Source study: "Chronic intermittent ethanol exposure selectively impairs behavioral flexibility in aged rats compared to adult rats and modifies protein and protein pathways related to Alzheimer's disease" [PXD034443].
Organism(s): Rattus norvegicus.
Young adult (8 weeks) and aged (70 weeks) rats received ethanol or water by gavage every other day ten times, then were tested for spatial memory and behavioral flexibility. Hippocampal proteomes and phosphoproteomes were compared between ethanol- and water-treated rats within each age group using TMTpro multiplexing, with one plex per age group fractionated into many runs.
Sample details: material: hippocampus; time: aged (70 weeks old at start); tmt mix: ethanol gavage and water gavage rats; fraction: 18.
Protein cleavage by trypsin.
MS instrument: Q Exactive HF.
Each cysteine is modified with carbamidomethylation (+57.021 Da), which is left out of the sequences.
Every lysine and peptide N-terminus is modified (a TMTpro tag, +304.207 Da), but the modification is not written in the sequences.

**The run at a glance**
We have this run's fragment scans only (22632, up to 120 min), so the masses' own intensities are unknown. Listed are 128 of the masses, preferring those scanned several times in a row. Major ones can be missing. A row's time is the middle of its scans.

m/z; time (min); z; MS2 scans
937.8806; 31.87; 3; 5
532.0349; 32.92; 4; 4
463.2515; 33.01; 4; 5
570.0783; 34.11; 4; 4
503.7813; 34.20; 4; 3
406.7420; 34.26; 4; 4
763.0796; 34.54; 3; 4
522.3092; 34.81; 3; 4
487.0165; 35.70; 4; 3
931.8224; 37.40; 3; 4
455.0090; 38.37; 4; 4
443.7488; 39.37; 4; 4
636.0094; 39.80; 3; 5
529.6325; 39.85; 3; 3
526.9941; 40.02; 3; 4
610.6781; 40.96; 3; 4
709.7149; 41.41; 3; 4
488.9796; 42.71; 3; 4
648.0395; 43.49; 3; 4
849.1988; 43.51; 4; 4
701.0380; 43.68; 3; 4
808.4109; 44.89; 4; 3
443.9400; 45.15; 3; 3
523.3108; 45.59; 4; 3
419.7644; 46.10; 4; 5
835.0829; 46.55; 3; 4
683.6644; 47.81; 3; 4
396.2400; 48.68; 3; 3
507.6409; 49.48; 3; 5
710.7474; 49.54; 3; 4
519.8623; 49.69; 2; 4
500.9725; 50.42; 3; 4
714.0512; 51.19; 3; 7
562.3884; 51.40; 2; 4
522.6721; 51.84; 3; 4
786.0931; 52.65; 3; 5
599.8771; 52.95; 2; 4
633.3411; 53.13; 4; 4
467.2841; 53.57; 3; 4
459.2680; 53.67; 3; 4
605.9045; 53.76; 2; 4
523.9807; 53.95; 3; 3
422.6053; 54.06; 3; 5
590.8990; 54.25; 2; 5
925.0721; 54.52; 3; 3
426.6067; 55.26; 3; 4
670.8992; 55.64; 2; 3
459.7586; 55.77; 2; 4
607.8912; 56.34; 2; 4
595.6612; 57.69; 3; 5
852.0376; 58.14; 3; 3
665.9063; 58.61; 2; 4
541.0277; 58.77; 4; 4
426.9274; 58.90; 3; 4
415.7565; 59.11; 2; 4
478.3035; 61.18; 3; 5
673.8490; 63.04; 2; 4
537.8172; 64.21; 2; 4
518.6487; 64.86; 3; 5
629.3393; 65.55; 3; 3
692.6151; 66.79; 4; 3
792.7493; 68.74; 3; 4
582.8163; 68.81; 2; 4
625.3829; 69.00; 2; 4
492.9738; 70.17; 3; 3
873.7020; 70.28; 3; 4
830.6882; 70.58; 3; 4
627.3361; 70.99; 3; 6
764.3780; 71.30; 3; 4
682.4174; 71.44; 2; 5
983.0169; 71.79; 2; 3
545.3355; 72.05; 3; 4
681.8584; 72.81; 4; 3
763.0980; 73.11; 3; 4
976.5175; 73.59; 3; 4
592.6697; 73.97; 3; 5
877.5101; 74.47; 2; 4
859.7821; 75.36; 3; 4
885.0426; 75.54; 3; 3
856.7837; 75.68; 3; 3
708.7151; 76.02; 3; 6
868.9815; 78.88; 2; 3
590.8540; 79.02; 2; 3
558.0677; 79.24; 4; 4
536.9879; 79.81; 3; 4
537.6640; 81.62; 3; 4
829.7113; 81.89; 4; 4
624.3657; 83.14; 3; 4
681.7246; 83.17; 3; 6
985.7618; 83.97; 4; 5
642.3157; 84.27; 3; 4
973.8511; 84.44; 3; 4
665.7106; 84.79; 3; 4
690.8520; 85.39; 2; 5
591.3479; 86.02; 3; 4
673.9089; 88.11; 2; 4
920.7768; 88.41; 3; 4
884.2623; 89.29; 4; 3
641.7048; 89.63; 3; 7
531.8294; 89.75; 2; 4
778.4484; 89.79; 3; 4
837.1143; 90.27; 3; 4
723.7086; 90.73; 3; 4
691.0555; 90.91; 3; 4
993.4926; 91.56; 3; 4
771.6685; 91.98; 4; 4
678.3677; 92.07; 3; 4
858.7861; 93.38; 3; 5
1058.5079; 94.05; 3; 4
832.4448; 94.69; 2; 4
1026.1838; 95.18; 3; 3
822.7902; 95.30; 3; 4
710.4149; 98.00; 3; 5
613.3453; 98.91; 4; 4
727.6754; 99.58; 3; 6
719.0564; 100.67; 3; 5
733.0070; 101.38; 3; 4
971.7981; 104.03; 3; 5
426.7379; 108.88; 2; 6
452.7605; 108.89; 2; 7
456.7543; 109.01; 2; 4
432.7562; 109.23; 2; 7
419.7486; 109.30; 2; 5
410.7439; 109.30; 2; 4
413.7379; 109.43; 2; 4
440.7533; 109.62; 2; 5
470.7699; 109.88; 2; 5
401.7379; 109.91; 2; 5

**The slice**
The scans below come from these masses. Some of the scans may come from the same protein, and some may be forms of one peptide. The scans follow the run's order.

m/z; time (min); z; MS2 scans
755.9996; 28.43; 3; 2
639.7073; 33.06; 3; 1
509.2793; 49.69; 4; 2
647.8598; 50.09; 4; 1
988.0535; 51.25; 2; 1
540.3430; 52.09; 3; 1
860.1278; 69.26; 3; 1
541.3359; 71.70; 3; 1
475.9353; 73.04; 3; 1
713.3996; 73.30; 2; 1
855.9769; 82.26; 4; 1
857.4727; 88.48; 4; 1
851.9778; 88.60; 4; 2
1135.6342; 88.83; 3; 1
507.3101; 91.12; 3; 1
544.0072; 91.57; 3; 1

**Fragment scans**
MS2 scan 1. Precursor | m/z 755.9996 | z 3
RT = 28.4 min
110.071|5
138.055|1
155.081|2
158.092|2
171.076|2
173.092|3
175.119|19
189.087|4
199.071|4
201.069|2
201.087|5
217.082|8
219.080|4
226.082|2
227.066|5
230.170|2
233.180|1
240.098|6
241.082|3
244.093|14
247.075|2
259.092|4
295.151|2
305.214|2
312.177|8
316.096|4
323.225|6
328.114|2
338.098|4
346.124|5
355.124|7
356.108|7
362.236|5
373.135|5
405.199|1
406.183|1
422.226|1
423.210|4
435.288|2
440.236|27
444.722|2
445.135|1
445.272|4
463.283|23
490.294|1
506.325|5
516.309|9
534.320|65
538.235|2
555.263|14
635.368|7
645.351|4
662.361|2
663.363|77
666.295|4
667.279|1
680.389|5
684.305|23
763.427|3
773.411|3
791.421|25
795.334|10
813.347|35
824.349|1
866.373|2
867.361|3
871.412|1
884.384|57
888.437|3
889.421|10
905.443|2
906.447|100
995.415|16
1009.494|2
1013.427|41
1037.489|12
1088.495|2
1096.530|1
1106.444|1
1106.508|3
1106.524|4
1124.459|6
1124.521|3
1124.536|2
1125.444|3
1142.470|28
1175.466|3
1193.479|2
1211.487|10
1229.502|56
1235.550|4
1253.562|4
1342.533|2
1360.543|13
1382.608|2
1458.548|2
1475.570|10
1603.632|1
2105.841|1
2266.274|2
Likeliest peptide: GTAEQDMSEEAEEDQHR
Reliability: very high, 99%
Peak identities:
110.071 Imm-H
155.081 TA-H2O internal
158.092 y1-NH3
173.092 TA internal
175.119 y1
189.087 SE-CO internal
199.071 SE-H2O internal
201.069 MS-H2O internal
201.087 AE internal
217.082 SE internal
219.080 MS internal
241.082 EE-H2O internal
244.093 QD internal
247.075 DM internal
259.092 EE internal
295.151 y2-NH3
305.214 whole tag
312.177 y2
328.114 SEE-H2O internal
346.124 SEE internal
355.124 EQD-H2O internal
362.236 b1
373.135 EQD internal
422.226 y3-H2O
423.210 y3-NH3
435.288 a2
440.236 y3
445.272 b2-H2O
463.283 b2
506.325 a3
516.309 b3-H2O
534.320 b3
538.235 y4-NH3
555.263 y4
635.368 a4
645.351 b4-H2O
663.363 b4
666.295 y5-H2O
667.279 y5-NH3
684.305 y5
763.427 a5
773.411 b5-H2O
791.421 b5
795.334 y6-H2O
813.347 y6
866.373 y7-H2O
867.361 y7-NH3
884.384 y7
888.437 b6-H2O
889.421 b6-NH3
906.447 b6
995.415 y8-H2O
1009.494 a7
1013.427 y8
1037.489 b7
1096.530 a8
1106.508 b8-H2O
1124.459 y9-H2O
1124.521 b8
1125.444 y9-NH3
1142.470 y9
1211.487 y10-H2O
1229.502 y10
1235.550 b9-H2O
1253.562 b9
1342.533 y11-H2O
1360.543 y11
1382.608 b10
1458.548 y12-NH3
1475.570 y12
1603.632 y13

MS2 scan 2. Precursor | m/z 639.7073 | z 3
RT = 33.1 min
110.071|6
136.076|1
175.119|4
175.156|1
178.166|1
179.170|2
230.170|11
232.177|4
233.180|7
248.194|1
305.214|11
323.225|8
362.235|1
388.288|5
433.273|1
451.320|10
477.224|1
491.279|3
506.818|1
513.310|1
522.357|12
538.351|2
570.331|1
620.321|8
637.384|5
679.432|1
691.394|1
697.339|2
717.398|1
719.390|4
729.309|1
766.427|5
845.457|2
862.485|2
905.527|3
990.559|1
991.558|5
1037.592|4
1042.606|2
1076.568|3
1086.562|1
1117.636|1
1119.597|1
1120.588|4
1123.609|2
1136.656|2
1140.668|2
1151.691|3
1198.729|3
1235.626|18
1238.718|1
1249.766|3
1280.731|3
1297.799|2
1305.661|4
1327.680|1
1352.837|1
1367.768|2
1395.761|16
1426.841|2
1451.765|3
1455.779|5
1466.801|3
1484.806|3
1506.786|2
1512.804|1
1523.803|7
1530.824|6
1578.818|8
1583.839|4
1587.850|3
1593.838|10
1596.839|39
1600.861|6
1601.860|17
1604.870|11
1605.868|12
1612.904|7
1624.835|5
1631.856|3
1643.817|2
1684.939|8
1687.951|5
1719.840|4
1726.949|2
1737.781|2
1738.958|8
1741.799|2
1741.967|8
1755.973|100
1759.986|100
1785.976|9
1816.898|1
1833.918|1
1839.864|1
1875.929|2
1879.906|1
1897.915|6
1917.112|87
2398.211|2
Likeliest peptide: GEEVKEDAK
Reliability: high, 90%
Peak identities:
305.214 whole tag
362.235 b1
433.273 y6+++
451.320 y1
491.279 b2
522.357 y2
620.321 b3
637.384 y3
691.394 a4
719.390 b4
766.427 y4
1151.691 b5
1198.729 y5
1280.731 b6
1297.799 y6
1367.768 a7
1395.761 b7
1426.841 y7
1466.801 b8
1917.112 p

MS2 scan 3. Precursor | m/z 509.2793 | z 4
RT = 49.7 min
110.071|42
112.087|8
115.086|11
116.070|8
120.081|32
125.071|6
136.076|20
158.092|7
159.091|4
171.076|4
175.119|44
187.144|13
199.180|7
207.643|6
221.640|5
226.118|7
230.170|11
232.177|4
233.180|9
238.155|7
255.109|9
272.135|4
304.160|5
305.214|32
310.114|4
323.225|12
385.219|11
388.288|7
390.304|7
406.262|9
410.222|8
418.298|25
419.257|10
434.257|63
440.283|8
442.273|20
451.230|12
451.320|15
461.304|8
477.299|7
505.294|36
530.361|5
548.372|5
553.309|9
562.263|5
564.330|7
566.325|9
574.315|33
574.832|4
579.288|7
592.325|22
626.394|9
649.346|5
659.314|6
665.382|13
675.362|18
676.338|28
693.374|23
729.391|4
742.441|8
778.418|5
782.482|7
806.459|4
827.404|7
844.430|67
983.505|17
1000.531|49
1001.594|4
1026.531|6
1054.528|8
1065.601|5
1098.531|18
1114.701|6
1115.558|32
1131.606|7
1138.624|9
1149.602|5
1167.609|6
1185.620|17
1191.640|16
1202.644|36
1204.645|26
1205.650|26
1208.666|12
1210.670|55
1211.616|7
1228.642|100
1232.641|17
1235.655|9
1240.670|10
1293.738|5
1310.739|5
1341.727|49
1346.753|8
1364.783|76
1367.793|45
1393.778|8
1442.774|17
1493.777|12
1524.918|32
Likeliest peptide: EASTLIDRPAPQFER
Reliability: very high, 99%
Peak identities:
112.087 Imm-R-NH3
120.081 Imm-F
158.092 y1-NH3
175.119 y1
226.118 y3++
272.135 DR internal
304.160 y2
305.214 whole tag
385.219 IDR internal
406.262 a1
410.222 y10+++
434.257 b1
451.230 y3
477.299 a2
505.294 b2
562.263 y4-NH3
564.330 a3
574.315 b3-H2O
579.288 y4
592.325 b3
659.314 y5-NH3
665.382 a4
675.362 b4-H2O
676.338 y5
693.374 b4
806.459 b5
827.404 y7-NH3
844.430 y7
983.505 y8-NH3
1000.531 y8
1098.531 y9-NH3
1115.558 y9
1211.616 y10-NH3
1228.642 y10
1341.727 y11
1442.774 y12

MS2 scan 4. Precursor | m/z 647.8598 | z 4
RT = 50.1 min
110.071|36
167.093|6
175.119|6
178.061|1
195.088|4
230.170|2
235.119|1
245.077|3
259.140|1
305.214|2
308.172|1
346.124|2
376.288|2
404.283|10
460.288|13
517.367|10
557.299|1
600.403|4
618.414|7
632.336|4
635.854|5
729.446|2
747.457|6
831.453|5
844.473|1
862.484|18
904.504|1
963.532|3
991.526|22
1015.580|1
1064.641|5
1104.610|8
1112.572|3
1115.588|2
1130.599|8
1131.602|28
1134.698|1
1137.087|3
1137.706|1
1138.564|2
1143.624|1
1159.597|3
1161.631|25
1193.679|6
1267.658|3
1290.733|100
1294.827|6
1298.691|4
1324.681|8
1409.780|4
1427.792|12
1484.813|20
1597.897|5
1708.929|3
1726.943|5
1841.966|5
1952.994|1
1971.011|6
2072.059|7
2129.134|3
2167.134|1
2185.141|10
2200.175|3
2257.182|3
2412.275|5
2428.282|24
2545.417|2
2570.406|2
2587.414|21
Likeliest peptide: VLTEDELGHPEKGDAITR
Reliability: very high, 99%
Peak identities:
110.071 Imm-H
167.093 GH-CO internal
175.119 y1
195.088 GH internal
235.119 HP internal
245.077 ED internal
259.140 y2-NH3
305.214 whole tag
308.172 LGH internal
346.124 TED internal
376.288 a1
404.283 b1
460.288 y4
517.367 b2
557.299 y5-H2O
600.403 b3-H2O
618.414 b3
632.336 y6
729.446 b4-H2O
747.457 b4
831.453 PEKGD internal
844.473 b5-H2O
862.484 b5
963.532 a6
991.526 b6
1064.641 y7
1104.610 b7
1143.624 b8-H2O
1161.631 b8
1193.679 y8
1290.733 y9
1298.691 b9
1409.780 y10-H2O
1427.792 y10
1484.813 y11
1597.897 y12
1708.929 y13-H2O
1726.943 y13
1841.966 y14
1952.994 y15-H2O
1971.011 y15
2072.059 y16
2129.134 b14
2167.134 y17-H2O
2185.141 y17
2200.175 b15

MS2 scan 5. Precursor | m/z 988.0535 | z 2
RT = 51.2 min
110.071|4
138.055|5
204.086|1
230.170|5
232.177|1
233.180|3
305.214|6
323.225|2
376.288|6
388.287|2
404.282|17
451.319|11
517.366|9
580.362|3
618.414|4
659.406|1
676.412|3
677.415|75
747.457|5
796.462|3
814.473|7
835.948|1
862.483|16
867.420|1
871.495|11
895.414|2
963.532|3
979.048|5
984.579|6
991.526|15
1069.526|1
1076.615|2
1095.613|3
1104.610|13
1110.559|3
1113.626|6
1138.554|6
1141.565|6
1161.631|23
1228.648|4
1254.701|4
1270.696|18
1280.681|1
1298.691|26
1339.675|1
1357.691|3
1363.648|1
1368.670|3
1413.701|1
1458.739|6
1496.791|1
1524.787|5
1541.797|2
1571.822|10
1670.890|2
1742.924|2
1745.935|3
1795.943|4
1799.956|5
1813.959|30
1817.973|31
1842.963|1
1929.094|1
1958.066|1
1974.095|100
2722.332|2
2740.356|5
Relative to scan 4, the neutral mass is about 613.32 Da lighter. The peaks in common include that scan's b2, b3, b4, b5, b6, b7, b8 and b9. Shifted by that mass: that scan's y7 to 451.319 (y1 here), y8 to 580.362 (y2 here), y9 to 677.415 (y3 here), y10 to 814.473 (y4 here), y11 to 871.495 (y5 here).
Likeliest peptide: VLTEDELGHPEK
Reliability: very high, 99%
Peak identities:
110.071 Imm-H
305.214 whole tag
376.288 a1
404.282 b1
451.319 y1
517.366 b2
580.362 y2
618.414 b3
659.406 y3-H2O
677.415 y3
747.457 b4
796.462 y4-H2O
814.473 y4
862.483 b5
871.495 y5
963.532 a6
979.048 p-H2O++
984.579 y6
991.526 b6
1076.615 a7
1095.613 y7-H2O
1104.610 b7
1113.626 y7
1161.631 b8
1228.648 y8
1270.696 a9
1280.681 b9-H2O
1298.691 b9
1339.675 y9-H2O
1357.691 y9
1458.739 y10
1496.791 a11
1524.787 b11
1571.822 y11

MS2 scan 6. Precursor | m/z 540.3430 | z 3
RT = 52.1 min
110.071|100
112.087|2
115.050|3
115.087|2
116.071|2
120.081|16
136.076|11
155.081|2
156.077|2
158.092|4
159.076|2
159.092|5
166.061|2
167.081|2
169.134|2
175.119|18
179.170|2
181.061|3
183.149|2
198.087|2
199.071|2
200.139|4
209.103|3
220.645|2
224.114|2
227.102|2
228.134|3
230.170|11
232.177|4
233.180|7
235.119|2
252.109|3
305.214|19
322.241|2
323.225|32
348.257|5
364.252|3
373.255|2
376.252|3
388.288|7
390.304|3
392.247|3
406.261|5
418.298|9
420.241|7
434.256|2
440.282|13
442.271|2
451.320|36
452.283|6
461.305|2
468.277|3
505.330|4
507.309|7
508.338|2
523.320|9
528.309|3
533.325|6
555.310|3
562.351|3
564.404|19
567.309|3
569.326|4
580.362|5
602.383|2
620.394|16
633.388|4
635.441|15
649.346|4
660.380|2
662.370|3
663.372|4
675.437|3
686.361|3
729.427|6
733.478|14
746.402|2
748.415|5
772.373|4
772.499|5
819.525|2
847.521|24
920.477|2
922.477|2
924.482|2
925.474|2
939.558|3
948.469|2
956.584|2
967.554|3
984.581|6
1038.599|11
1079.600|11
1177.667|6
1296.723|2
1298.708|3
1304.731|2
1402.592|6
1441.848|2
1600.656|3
Likeliest peptide: TTLLNHALK
Reliability: very high, 99%
Peak identities:
110.071 Imm-H
200.139 LN-CO internal
209.103 HA internal
224.114 NH-CO internal
228.134 LN internal
252.109 NH internal
305.214 whole tag
406.261 b1
451.320 y1
507.309 b2
528.309 b7++
564.404 y2
602.383 b3-H2O
620.394 b3
635.441 y3
733.478 b4
772.499 y4
819.525 a5
847.521 b5
956.584 a6
967.554 b6-NH3
984.581 b6
1038.599 b7-NH3

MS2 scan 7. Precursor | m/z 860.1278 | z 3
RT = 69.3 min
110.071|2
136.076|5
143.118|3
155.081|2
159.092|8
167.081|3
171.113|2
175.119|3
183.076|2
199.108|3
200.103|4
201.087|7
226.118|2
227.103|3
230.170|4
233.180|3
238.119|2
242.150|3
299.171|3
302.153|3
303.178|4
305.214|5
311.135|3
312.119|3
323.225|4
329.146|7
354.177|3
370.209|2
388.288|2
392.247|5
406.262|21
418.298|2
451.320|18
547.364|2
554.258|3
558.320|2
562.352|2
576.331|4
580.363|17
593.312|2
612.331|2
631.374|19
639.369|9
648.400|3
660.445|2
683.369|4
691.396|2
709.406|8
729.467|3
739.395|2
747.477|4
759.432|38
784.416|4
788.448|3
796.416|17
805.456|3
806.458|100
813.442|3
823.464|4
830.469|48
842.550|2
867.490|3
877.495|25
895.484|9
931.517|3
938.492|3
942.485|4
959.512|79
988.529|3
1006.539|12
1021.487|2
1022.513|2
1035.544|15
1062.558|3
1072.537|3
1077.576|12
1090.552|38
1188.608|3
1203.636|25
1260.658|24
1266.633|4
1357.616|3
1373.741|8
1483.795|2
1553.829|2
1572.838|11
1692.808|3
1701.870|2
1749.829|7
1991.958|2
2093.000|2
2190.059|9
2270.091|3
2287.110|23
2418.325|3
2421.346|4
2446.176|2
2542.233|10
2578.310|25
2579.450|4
Likeliest peptide: TPQQAEMLGLQAEAPEEK
Reliability: very high, 99%
Peak identities:
143.118 LG-CO internal
171.113 LG internal
183.076 AE-H2O internal
199.108 PE-CO internal
200.103 QA internal
201.087 AE internal
226.118 PQ internal
227.103 PE internal
242.150 LQ internal
299.171 GLQ internal
302.153 MLG internal
305.214 whole tag
311.135 QAE-H2O internal
329.146 QAE internal
354.177 PQQ internal
370.209 GLQA internal
406.262 b1
451.320 y1
554.258 PQQAE internal
562.352 y2-H2O
580.363 y2
631.374 b3
691.396 y3-H2O
709.406 y3
759.432 b4
788.448 y4-H2O
806.458 y4
813.442 b5-NH3
830.469 b5
877.495 y5
931.517 a6
942.485 b6-NH3
959.512 b6
988.529 y6-H2O
1006.539 y6
1062.558 a7
1072.537 b7-H2O
1077.576 y7
1090.552 b7
1188.608 y8-NH3
1203.636 b8
1260.658 b9
1373.741 b10
1483.795 b11-H2O
1572.838 b12
1701.870 b13

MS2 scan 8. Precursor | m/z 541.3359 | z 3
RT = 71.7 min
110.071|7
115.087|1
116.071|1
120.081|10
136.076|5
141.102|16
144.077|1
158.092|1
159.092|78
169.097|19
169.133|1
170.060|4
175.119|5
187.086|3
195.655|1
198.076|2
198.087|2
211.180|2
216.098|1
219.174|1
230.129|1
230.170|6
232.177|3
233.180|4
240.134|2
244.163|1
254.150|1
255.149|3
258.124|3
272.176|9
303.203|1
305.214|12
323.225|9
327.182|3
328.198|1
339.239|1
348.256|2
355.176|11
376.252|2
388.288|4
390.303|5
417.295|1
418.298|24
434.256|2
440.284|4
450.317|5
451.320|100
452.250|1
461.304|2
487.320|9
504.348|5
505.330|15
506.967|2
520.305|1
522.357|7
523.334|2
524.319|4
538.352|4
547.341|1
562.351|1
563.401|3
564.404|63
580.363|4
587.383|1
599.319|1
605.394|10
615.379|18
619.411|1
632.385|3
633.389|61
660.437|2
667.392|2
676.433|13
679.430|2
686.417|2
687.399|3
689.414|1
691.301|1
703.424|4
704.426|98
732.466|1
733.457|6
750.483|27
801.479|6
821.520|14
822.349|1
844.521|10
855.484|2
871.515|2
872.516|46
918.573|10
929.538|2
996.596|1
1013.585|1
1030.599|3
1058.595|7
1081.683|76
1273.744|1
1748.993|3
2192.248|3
Likeliest peptide: LSQAPAWIK
Reliability: very high, 99%
Peak identities:
141.102 AP-CO internal
159.092 Imm-W
169.097 AP internal
198.087 SQ-H2O internal
216.098 SQ internal
230.129 AW-CO internal
240.134 APA internal
258.124 AW internal
305.214 whole tag
355.176 PAW internal
390.303 a1
418.298 b1
451.320 y1
487.320 b2-H2O
505.330 b2
564.404 y2
605.394 a3
615.379 b3-H2O
633.389 b3
676.433 a4
686.417 b4-H2O
687.399 b4-NH3
704.426 b4
733.457 y3-NH3
750.483 y3
801.479 b5
821.520 y4
844.521 a6
855.484 b6-NH3
872.516 b6
918.573 y5
1030.599 a7
1058.595 b7

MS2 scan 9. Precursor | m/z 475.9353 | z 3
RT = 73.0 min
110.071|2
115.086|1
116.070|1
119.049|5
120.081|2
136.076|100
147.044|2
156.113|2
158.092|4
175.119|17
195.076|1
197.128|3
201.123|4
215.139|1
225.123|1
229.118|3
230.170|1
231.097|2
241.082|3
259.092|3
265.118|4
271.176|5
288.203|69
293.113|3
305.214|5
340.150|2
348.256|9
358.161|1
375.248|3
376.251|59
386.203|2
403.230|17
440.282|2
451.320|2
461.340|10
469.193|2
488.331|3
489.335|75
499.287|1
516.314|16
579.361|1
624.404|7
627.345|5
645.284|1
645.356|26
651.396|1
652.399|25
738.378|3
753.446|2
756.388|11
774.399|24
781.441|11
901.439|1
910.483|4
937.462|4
Likeliest peptide: ALYEELDLR
Reliability: very high, 99%
Peak identities:
136.076 Imm-Y
158.092 y1-NH3
175.119 y1
201.123 LD-CO internal
229.118 LD internal
231.097 EE-CO internal
241.082 EE-H2O internal
259.092 EE internal
265.118 YE-CO internal
271.176 y2-NH3
288.203 y2
293.113 YE internal
305.214 whole tag
340.150 ELD-H2O internal
348.256 a1
358.161 ELD internal
376.251 b1
386.203 y3-NH3
403.230 y3
461.340 a2
489.335 b2
499.287 y4-NH3
516.314 y4
624.404 a3
627.345 y5-H2O
645.356 y5
652.399 b3
753.446 a4
756.388 y6-H2O
774.399 y6
781.441 b4
910.483 b5
937.462 y7

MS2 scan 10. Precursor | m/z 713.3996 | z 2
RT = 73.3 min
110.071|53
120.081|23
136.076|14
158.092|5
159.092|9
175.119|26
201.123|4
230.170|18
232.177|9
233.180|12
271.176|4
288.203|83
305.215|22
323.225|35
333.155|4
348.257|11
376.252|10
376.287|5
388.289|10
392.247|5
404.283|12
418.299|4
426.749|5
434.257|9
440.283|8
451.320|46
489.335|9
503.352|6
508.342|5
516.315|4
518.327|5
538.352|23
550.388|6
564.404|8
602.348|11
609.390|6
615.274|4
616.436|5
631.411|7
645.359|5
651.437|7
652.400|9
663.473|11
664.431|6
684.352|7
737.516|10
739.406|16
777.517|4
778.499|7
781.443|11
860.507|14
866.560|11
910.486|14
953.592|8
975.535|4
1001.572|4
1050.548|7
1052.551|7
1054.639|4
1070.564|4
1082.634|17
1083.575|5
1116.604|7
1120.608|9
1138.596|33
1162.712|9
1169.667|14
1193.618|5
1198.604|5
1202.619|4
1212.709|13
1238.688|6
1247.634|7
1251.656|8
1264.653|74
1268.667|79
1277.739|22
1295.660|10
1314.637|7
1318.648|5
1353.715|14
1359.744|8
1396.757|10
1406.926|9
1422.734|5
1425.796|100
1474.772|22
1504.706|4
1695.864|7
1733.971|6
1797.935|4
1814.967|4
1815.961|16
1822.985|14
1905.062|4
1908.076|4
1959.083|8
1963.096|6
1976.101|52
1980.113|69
Same neutral mass as scan 9, in a different charge state and at about the same time. Shared peaks include that scan's b2, b3, b4, b5, y1, y2, y4 and y5.
Likeliest peptide: ALYEELDLR
Reliability: very high, 99%
Peak identities:
136.076 Imm-Y
158.092 y1-NH3
175.119 y1
271.176 y2-NH3
288.203 y2
305.215 whole tag
348.257 a1
376.252 b1
489.335 b2
516.315 y4
645.359 y5
652.400 b3
781.443 b4
910.486 b5
1050.548 y8
1138.596 b7
1425.796 p
Likely also present: VVIEDDRIDDVLK, charge 3, m/z 713.08; its peaks: y1 451.320, b2 503.352, y2 564.404, b3 616.436, y3 663.473, y4 778.499, b5 860.507, b6 975.535, y7 1162.712, y8 1277.739, b9 1359.744, b10 1474.772, y12 1733.971

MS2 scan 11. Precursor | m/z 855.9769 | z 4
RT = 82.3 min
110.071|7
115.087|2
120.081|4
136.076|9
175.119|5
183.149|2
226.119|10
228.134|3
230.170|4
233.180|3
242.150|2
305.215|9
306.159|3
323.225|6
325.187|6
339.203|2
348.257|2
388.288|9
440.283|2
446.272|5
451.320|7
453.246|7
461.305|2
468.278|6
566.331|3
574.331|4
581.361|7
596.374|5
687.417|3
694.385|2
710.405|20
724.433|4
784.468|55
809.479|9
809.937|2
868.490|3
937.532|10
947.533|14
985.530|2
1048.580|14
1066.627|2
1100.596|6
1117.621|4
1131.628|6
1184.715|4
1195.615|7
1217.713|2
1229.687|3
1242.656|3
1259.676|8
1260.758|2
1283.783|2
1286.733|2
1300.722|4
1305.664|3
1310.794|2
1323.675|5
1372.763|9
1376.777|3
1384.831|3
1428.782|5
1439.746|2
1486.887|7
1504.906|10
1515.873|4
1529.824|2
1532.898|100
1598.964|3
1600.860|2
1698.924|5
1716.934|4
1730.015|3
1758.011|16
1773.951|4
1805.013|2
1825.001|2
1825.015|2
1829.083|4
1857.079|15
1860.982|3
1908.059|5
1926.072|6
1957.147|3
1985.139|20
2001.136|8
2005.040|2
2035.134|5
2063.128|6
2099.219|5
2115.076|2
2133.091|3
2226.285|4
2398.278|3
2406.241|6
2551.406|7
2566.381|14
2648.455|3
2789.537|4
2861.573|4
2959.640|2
Likeliest peptide: YLEVQYKPQVQIQM[+15.9949]TYPLQGLTR
Reliability: very high, 99%
Peak identities:
136.076 Imm-Y
175.119 y1
226.119 PQ internal
228.134 VQ internal
242.150 QI internal
305.215 whole tag
325.187 PQV internal
339.203 PLQ internal
440.283 a1
446.272 y4
453.246 PQVQ internal
468.278 b1
566.331 PQVQI internal
574.331 y5
581.361 b2
596.374 YK internal
687.417 y6
694.385 PQVQIQ internal
710.405 b3
724.433 QYK internal
784.468 y7
809.479 b4
937.532 b5
947.533 y8
1048.580 y9
1100.596 b6
1195.615 y10
1259.676 y11-CH4SO
1305.664 y11-H2O
1323.675 y11
1372.763 y12-CH4SO
1504.906 a7
1515.873 b7-NH3
1532.898 b7
1730.015 a9
1758.011 b9
1825.001 y16-CH4SO
1829.083 a10
1857.079 b10
1957.147 a11
1985.139 b11
2226.285 b13

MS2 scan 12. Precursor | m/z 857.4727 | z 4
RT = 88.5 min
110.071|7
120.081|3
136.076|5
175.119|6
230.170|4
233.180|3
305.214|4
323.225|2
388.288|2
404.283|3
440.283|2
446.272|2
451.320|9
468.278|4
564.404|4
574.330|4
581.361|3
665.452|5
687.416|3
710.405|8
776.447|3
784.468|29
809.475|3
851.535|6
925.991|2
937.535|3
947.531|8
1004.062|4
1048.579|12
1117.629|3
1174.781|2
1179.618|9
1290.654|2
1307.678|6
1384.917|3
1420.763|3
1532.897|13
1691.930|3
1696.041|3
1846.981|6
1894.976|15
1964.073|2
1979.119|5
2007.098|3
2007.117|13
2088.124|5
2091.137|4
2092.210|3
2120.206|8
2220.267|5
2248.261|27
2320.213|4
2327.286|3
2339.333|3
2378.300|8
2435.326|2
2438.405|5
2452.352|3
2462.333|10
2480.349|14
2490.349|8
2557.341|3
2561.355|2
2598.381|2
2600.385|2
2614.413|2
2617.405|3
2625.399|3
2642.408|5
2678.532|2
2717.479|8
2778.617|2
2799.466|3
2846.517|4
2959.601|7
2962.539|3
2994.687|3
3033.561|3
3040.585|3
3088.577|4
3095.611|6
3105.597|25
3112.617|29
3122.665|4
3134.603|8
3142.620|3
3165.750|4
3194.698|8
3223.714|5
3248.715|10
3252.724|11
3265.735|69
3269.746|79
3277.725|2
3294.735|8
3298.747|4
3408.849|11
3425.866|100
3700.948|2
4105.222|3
Likeliest peptide: no peptide assigned

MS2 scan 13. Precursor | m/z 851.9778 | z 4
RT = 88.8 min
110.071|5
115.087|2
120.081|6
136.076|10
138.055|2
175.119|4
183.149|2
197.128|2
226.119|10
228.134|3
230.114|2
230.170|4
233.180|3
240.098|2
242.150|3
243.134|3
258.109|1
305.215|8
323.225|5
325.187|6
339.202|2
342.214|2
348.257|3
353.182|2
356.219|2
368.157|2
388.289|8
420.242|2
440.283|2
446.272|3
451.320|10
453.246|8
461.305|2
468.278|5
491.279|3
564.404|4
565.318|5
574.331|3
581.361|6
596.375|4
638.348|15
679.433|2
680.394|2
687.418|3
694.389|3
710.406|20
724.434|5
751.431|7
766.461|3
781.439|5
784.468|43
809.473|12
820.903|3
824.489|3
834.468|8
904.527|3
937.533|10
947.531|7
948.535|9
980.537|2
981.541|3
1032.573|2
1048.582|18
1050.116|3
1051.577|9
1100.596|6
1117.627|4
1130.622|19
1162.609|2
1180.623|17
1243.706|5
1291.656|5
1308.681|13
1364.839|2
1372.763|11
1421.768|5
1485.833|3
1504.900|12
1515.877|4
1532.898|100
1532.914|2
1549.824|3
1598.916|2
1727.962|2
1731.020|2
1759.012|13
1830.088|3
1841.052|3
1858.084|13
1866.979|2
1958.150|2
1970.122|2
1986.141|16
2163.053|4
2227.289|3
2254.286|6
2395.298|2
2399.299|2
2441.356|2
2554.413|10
Relative to scan 11, this peptide measures about 16.00 Da lighter. Recurring here: scan 11's b7, y1, y4, y5, y6, y7, y8 and y9.
Likeliest peptide: YLEVQYKPQVQIQMTYPLQGLTR
Reliability: very high, 99%
Peak identities:
136.076 Imm-Y
175.119 y1
305.215 whole tag
325.187 PQV internal
339.202 PLQ internal
440.283 a1
446.272 y4
453.246 PQVQ internal
468.278 b1
574.331 y5
581.361 b2
687.418 y6
694.389 PQVQIQ internal
710.406 b3
724.434 QYK internal
766.461 y7-H2O
784.468 y7
809.473 b4
937.533 b5
947.531 y8
1048.582 y9
1100.596 b6
1504.900 a7
1515.877 b7-NH3
1532.898 b7
2441.356 b15-NH3

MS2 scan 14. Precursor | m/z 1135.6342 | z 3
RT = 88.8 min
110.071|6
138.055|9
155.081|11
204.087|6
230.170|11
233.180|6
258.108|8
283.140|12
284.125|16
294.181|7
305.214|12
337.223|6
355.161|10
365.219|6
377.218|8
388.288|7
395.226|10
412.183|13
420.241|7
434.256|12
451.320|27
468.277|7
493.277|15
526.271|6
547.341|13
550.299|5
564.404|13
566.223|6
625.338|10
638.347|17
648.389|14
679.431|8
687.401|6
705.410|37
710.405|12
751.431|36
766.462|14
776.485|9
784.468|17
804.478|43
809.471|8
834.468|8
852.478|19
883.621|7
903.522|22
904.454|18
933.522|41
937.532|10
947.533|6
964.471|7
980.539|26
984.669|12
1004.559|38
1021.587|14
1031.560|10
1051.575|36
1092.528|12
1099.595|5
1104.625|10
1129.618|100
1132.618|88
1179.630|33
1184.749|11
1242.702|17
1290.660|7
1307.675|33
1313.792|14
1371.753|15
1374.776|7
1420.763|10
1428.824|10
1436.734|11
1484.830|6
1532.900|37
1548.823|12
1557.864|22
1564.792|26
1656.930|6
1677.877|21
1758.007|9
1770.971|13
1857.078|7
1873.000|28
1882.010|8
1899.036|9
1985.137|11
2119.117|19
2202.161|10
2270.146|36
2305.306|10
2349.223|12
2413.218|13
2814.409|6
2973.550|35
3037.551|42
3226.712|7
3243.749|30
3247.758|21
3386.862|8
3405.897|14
The same neutral mass as scan 13, at another charge and at about the same time. Shared peaks include that scan's b1, b3, b4, b5, b7, y7 and y8.
Likeliest peptide: YLEVQYKPQVQIQMTYPLQGLTR
Reliability: very high, 99%
Peak identities:
305.214 whole tag
468.277 b1
710.405 b3
766.462 y7-H2O
784.468 y7
809.471 b4
937.532 b5
947.533 y8
1031.560 y9-NH3
1179.630 y10
1290.660 y11-NH3
1307.675 y11
1420.763 y12
1532.900 b7
1548.823 y13
1758.007 b9
1857.078 b10
1873.000 y16
1985.137 b11
2305.306 y17

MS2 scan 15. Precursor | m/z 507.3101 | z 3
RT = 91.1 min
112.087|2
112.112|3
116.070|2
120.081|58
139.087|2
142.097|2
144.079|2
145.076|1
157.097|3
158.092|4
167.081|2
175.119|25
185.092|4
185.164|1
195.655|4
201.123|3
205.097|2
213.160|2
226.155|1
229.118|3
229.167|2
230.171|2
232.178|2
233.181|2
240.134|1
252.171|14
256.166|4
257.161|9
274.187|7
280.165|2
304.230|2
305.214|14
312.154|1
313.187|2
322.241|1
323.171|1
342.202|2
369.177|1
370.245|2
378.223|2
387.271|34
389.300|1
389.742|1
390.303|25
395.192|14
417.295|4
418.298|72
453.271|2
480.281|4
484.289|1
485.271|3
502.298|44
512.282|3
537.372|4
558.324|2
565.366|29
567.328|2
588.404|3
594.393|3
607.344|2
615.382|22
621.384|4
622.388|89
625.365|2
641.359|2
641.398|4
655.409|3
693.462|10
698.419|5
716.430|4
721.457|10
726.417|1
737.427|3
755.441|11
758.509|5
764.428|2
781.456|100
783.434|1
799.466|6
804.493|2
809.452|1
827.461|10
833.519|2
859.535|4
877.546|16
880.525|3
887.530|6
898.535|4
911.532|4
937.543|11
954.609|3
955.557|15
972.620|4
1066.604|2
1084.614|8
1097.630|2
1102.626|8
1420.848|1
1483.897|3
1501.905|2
Likeliest peptide: VWTLTEVLVR
Reliability: high, 90%
Peak identities:
112.087 Imm-R-NH3
158.092 y1-NH3
175.119 y1
257.161 y2-NH3
274.187 y2
305.214 whole tag
370.245 y3-NH3
387.271 y3
615.382 y5
698.419 y6-H2O
716.430 y6
804.493 b4
887.530 b5-H2O

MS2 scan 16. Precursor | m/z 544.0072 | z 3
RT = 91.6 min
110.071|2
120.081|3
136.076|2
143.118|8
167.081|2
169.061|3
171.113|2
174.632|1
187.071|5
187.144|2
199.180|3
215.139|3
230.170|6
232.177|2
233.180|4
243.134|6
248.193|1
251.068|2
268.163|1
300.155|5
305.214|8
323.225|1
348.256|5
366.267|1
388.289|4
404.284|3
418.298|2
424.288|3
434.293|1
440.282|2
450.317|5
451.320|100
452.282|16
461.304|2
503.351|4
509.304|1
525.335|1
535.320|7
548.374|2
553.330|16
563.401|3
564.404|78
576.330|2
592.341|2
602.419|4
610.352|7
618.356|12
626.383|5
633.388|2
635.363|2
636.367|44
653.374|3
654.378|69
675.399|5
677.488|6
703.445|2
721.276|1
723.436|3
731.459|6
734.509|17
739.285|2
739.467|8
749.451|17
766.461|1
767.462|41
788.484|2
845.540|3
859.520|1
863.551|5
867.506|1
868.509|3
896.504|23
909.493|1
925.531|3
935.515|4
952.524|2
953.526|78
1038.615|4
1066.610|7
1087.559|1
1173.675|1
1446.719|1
Likeliest peptide: FTTLEGLLK
Reliability: very high, 99%
Peak identities:
120.081 Imm-F
143.118 GL-CO internal
169.061 EG-H2O internal
171.113 GL internal
187.071 EG internal
187.144 TL-CO internal
215.139 TL internal
243.134 LE internal
300.155 LEG internal
305.214 whole tag
424.288 a1
434.293 y1-NH3
451.320 y1
452.282 b1
525.335 a2
535.320 b2-H2O
553.330 b2
564.404 y2
626.383 a3
636.367 b3-H2O
654.378 b3
677.488 y3
734.509 y4
739.467 a4
749.451 b4-H2O
767.462 b4
845.540 y5-H2O
863.551 y5
868.509 a5
896.504 b5
925.531 a6
935.515 b6-H2O
953.526 b6
1038.615 a7
1066.610 b7

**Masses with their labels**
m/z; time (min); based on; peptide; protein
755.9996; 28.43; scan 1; GTAEQDMSEEAEEDQHR; Epb41l2
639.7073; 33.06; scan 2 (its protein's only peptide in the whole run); GEEVKEDAK; Agtpbp1 (rests on one peptide)
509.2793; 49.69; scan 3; EASTLIDRPAPQFER; Epb41l2
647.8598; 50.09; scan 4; VLTEDELGHPEKGDAITR; Fdps
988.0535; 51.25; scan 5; VLTEDELGHPEK; Fdps
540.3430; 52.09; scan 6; TTLLNHALK; Orc4
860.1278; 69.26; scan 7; TPQQAEMLGLQAEAPEEK; Zpr1
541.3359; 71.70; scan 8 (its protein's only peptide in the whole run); LSQAPAWIK; Ankrd34b (rests on one peptide)
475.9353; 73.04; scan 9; ALYEELDLR; Fdps
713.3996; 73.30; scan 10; ALYEELDLR; Fdps
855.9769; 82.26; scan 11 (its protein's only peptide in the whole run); YLEVQYKPQVQIQM[+15.9949]TYPLQGLTR; Cadm1 (rests on one peptide)
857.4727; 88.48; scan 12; unknown; -
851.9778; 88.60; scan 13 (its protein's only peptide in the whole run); YLEVQYKPQVQIQMTYPLQGLTR; Cadm1 (rests on one peptide)
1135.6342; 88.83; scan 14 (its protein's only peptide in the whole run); YLEVQYKPQVQIQMTYPLQGLTR; Cadm1 (rests on one peptide)
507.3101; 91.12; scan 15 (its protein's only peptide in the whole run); VWTLTEVLVR; Haus4 (rests on one peptide)
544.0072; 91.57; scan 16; FTTLEGLLK; Zpr1

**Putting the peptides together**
- Scans 1 and 3: 2 peptides of Erythrocyte membrane protein band 4.1-like 2 (Epb41l2, A0A0G2K162). These scans cover residues 522-536 and 875-891 of its 1048 residues.
- Scans 4, 5, 9 and 10: 3 peptides of Farnesyl pyrophosphate synthase (Fdps, P05369). These scans cover residues 27-44 and 303-311 of its 353 residues.
- Scans 7 and 16: 2 peptides of Zinc finger protein ZPR1 (Zpr1, A6J476). These scans cover residues 225-242 and 351-359 of its 459 residues.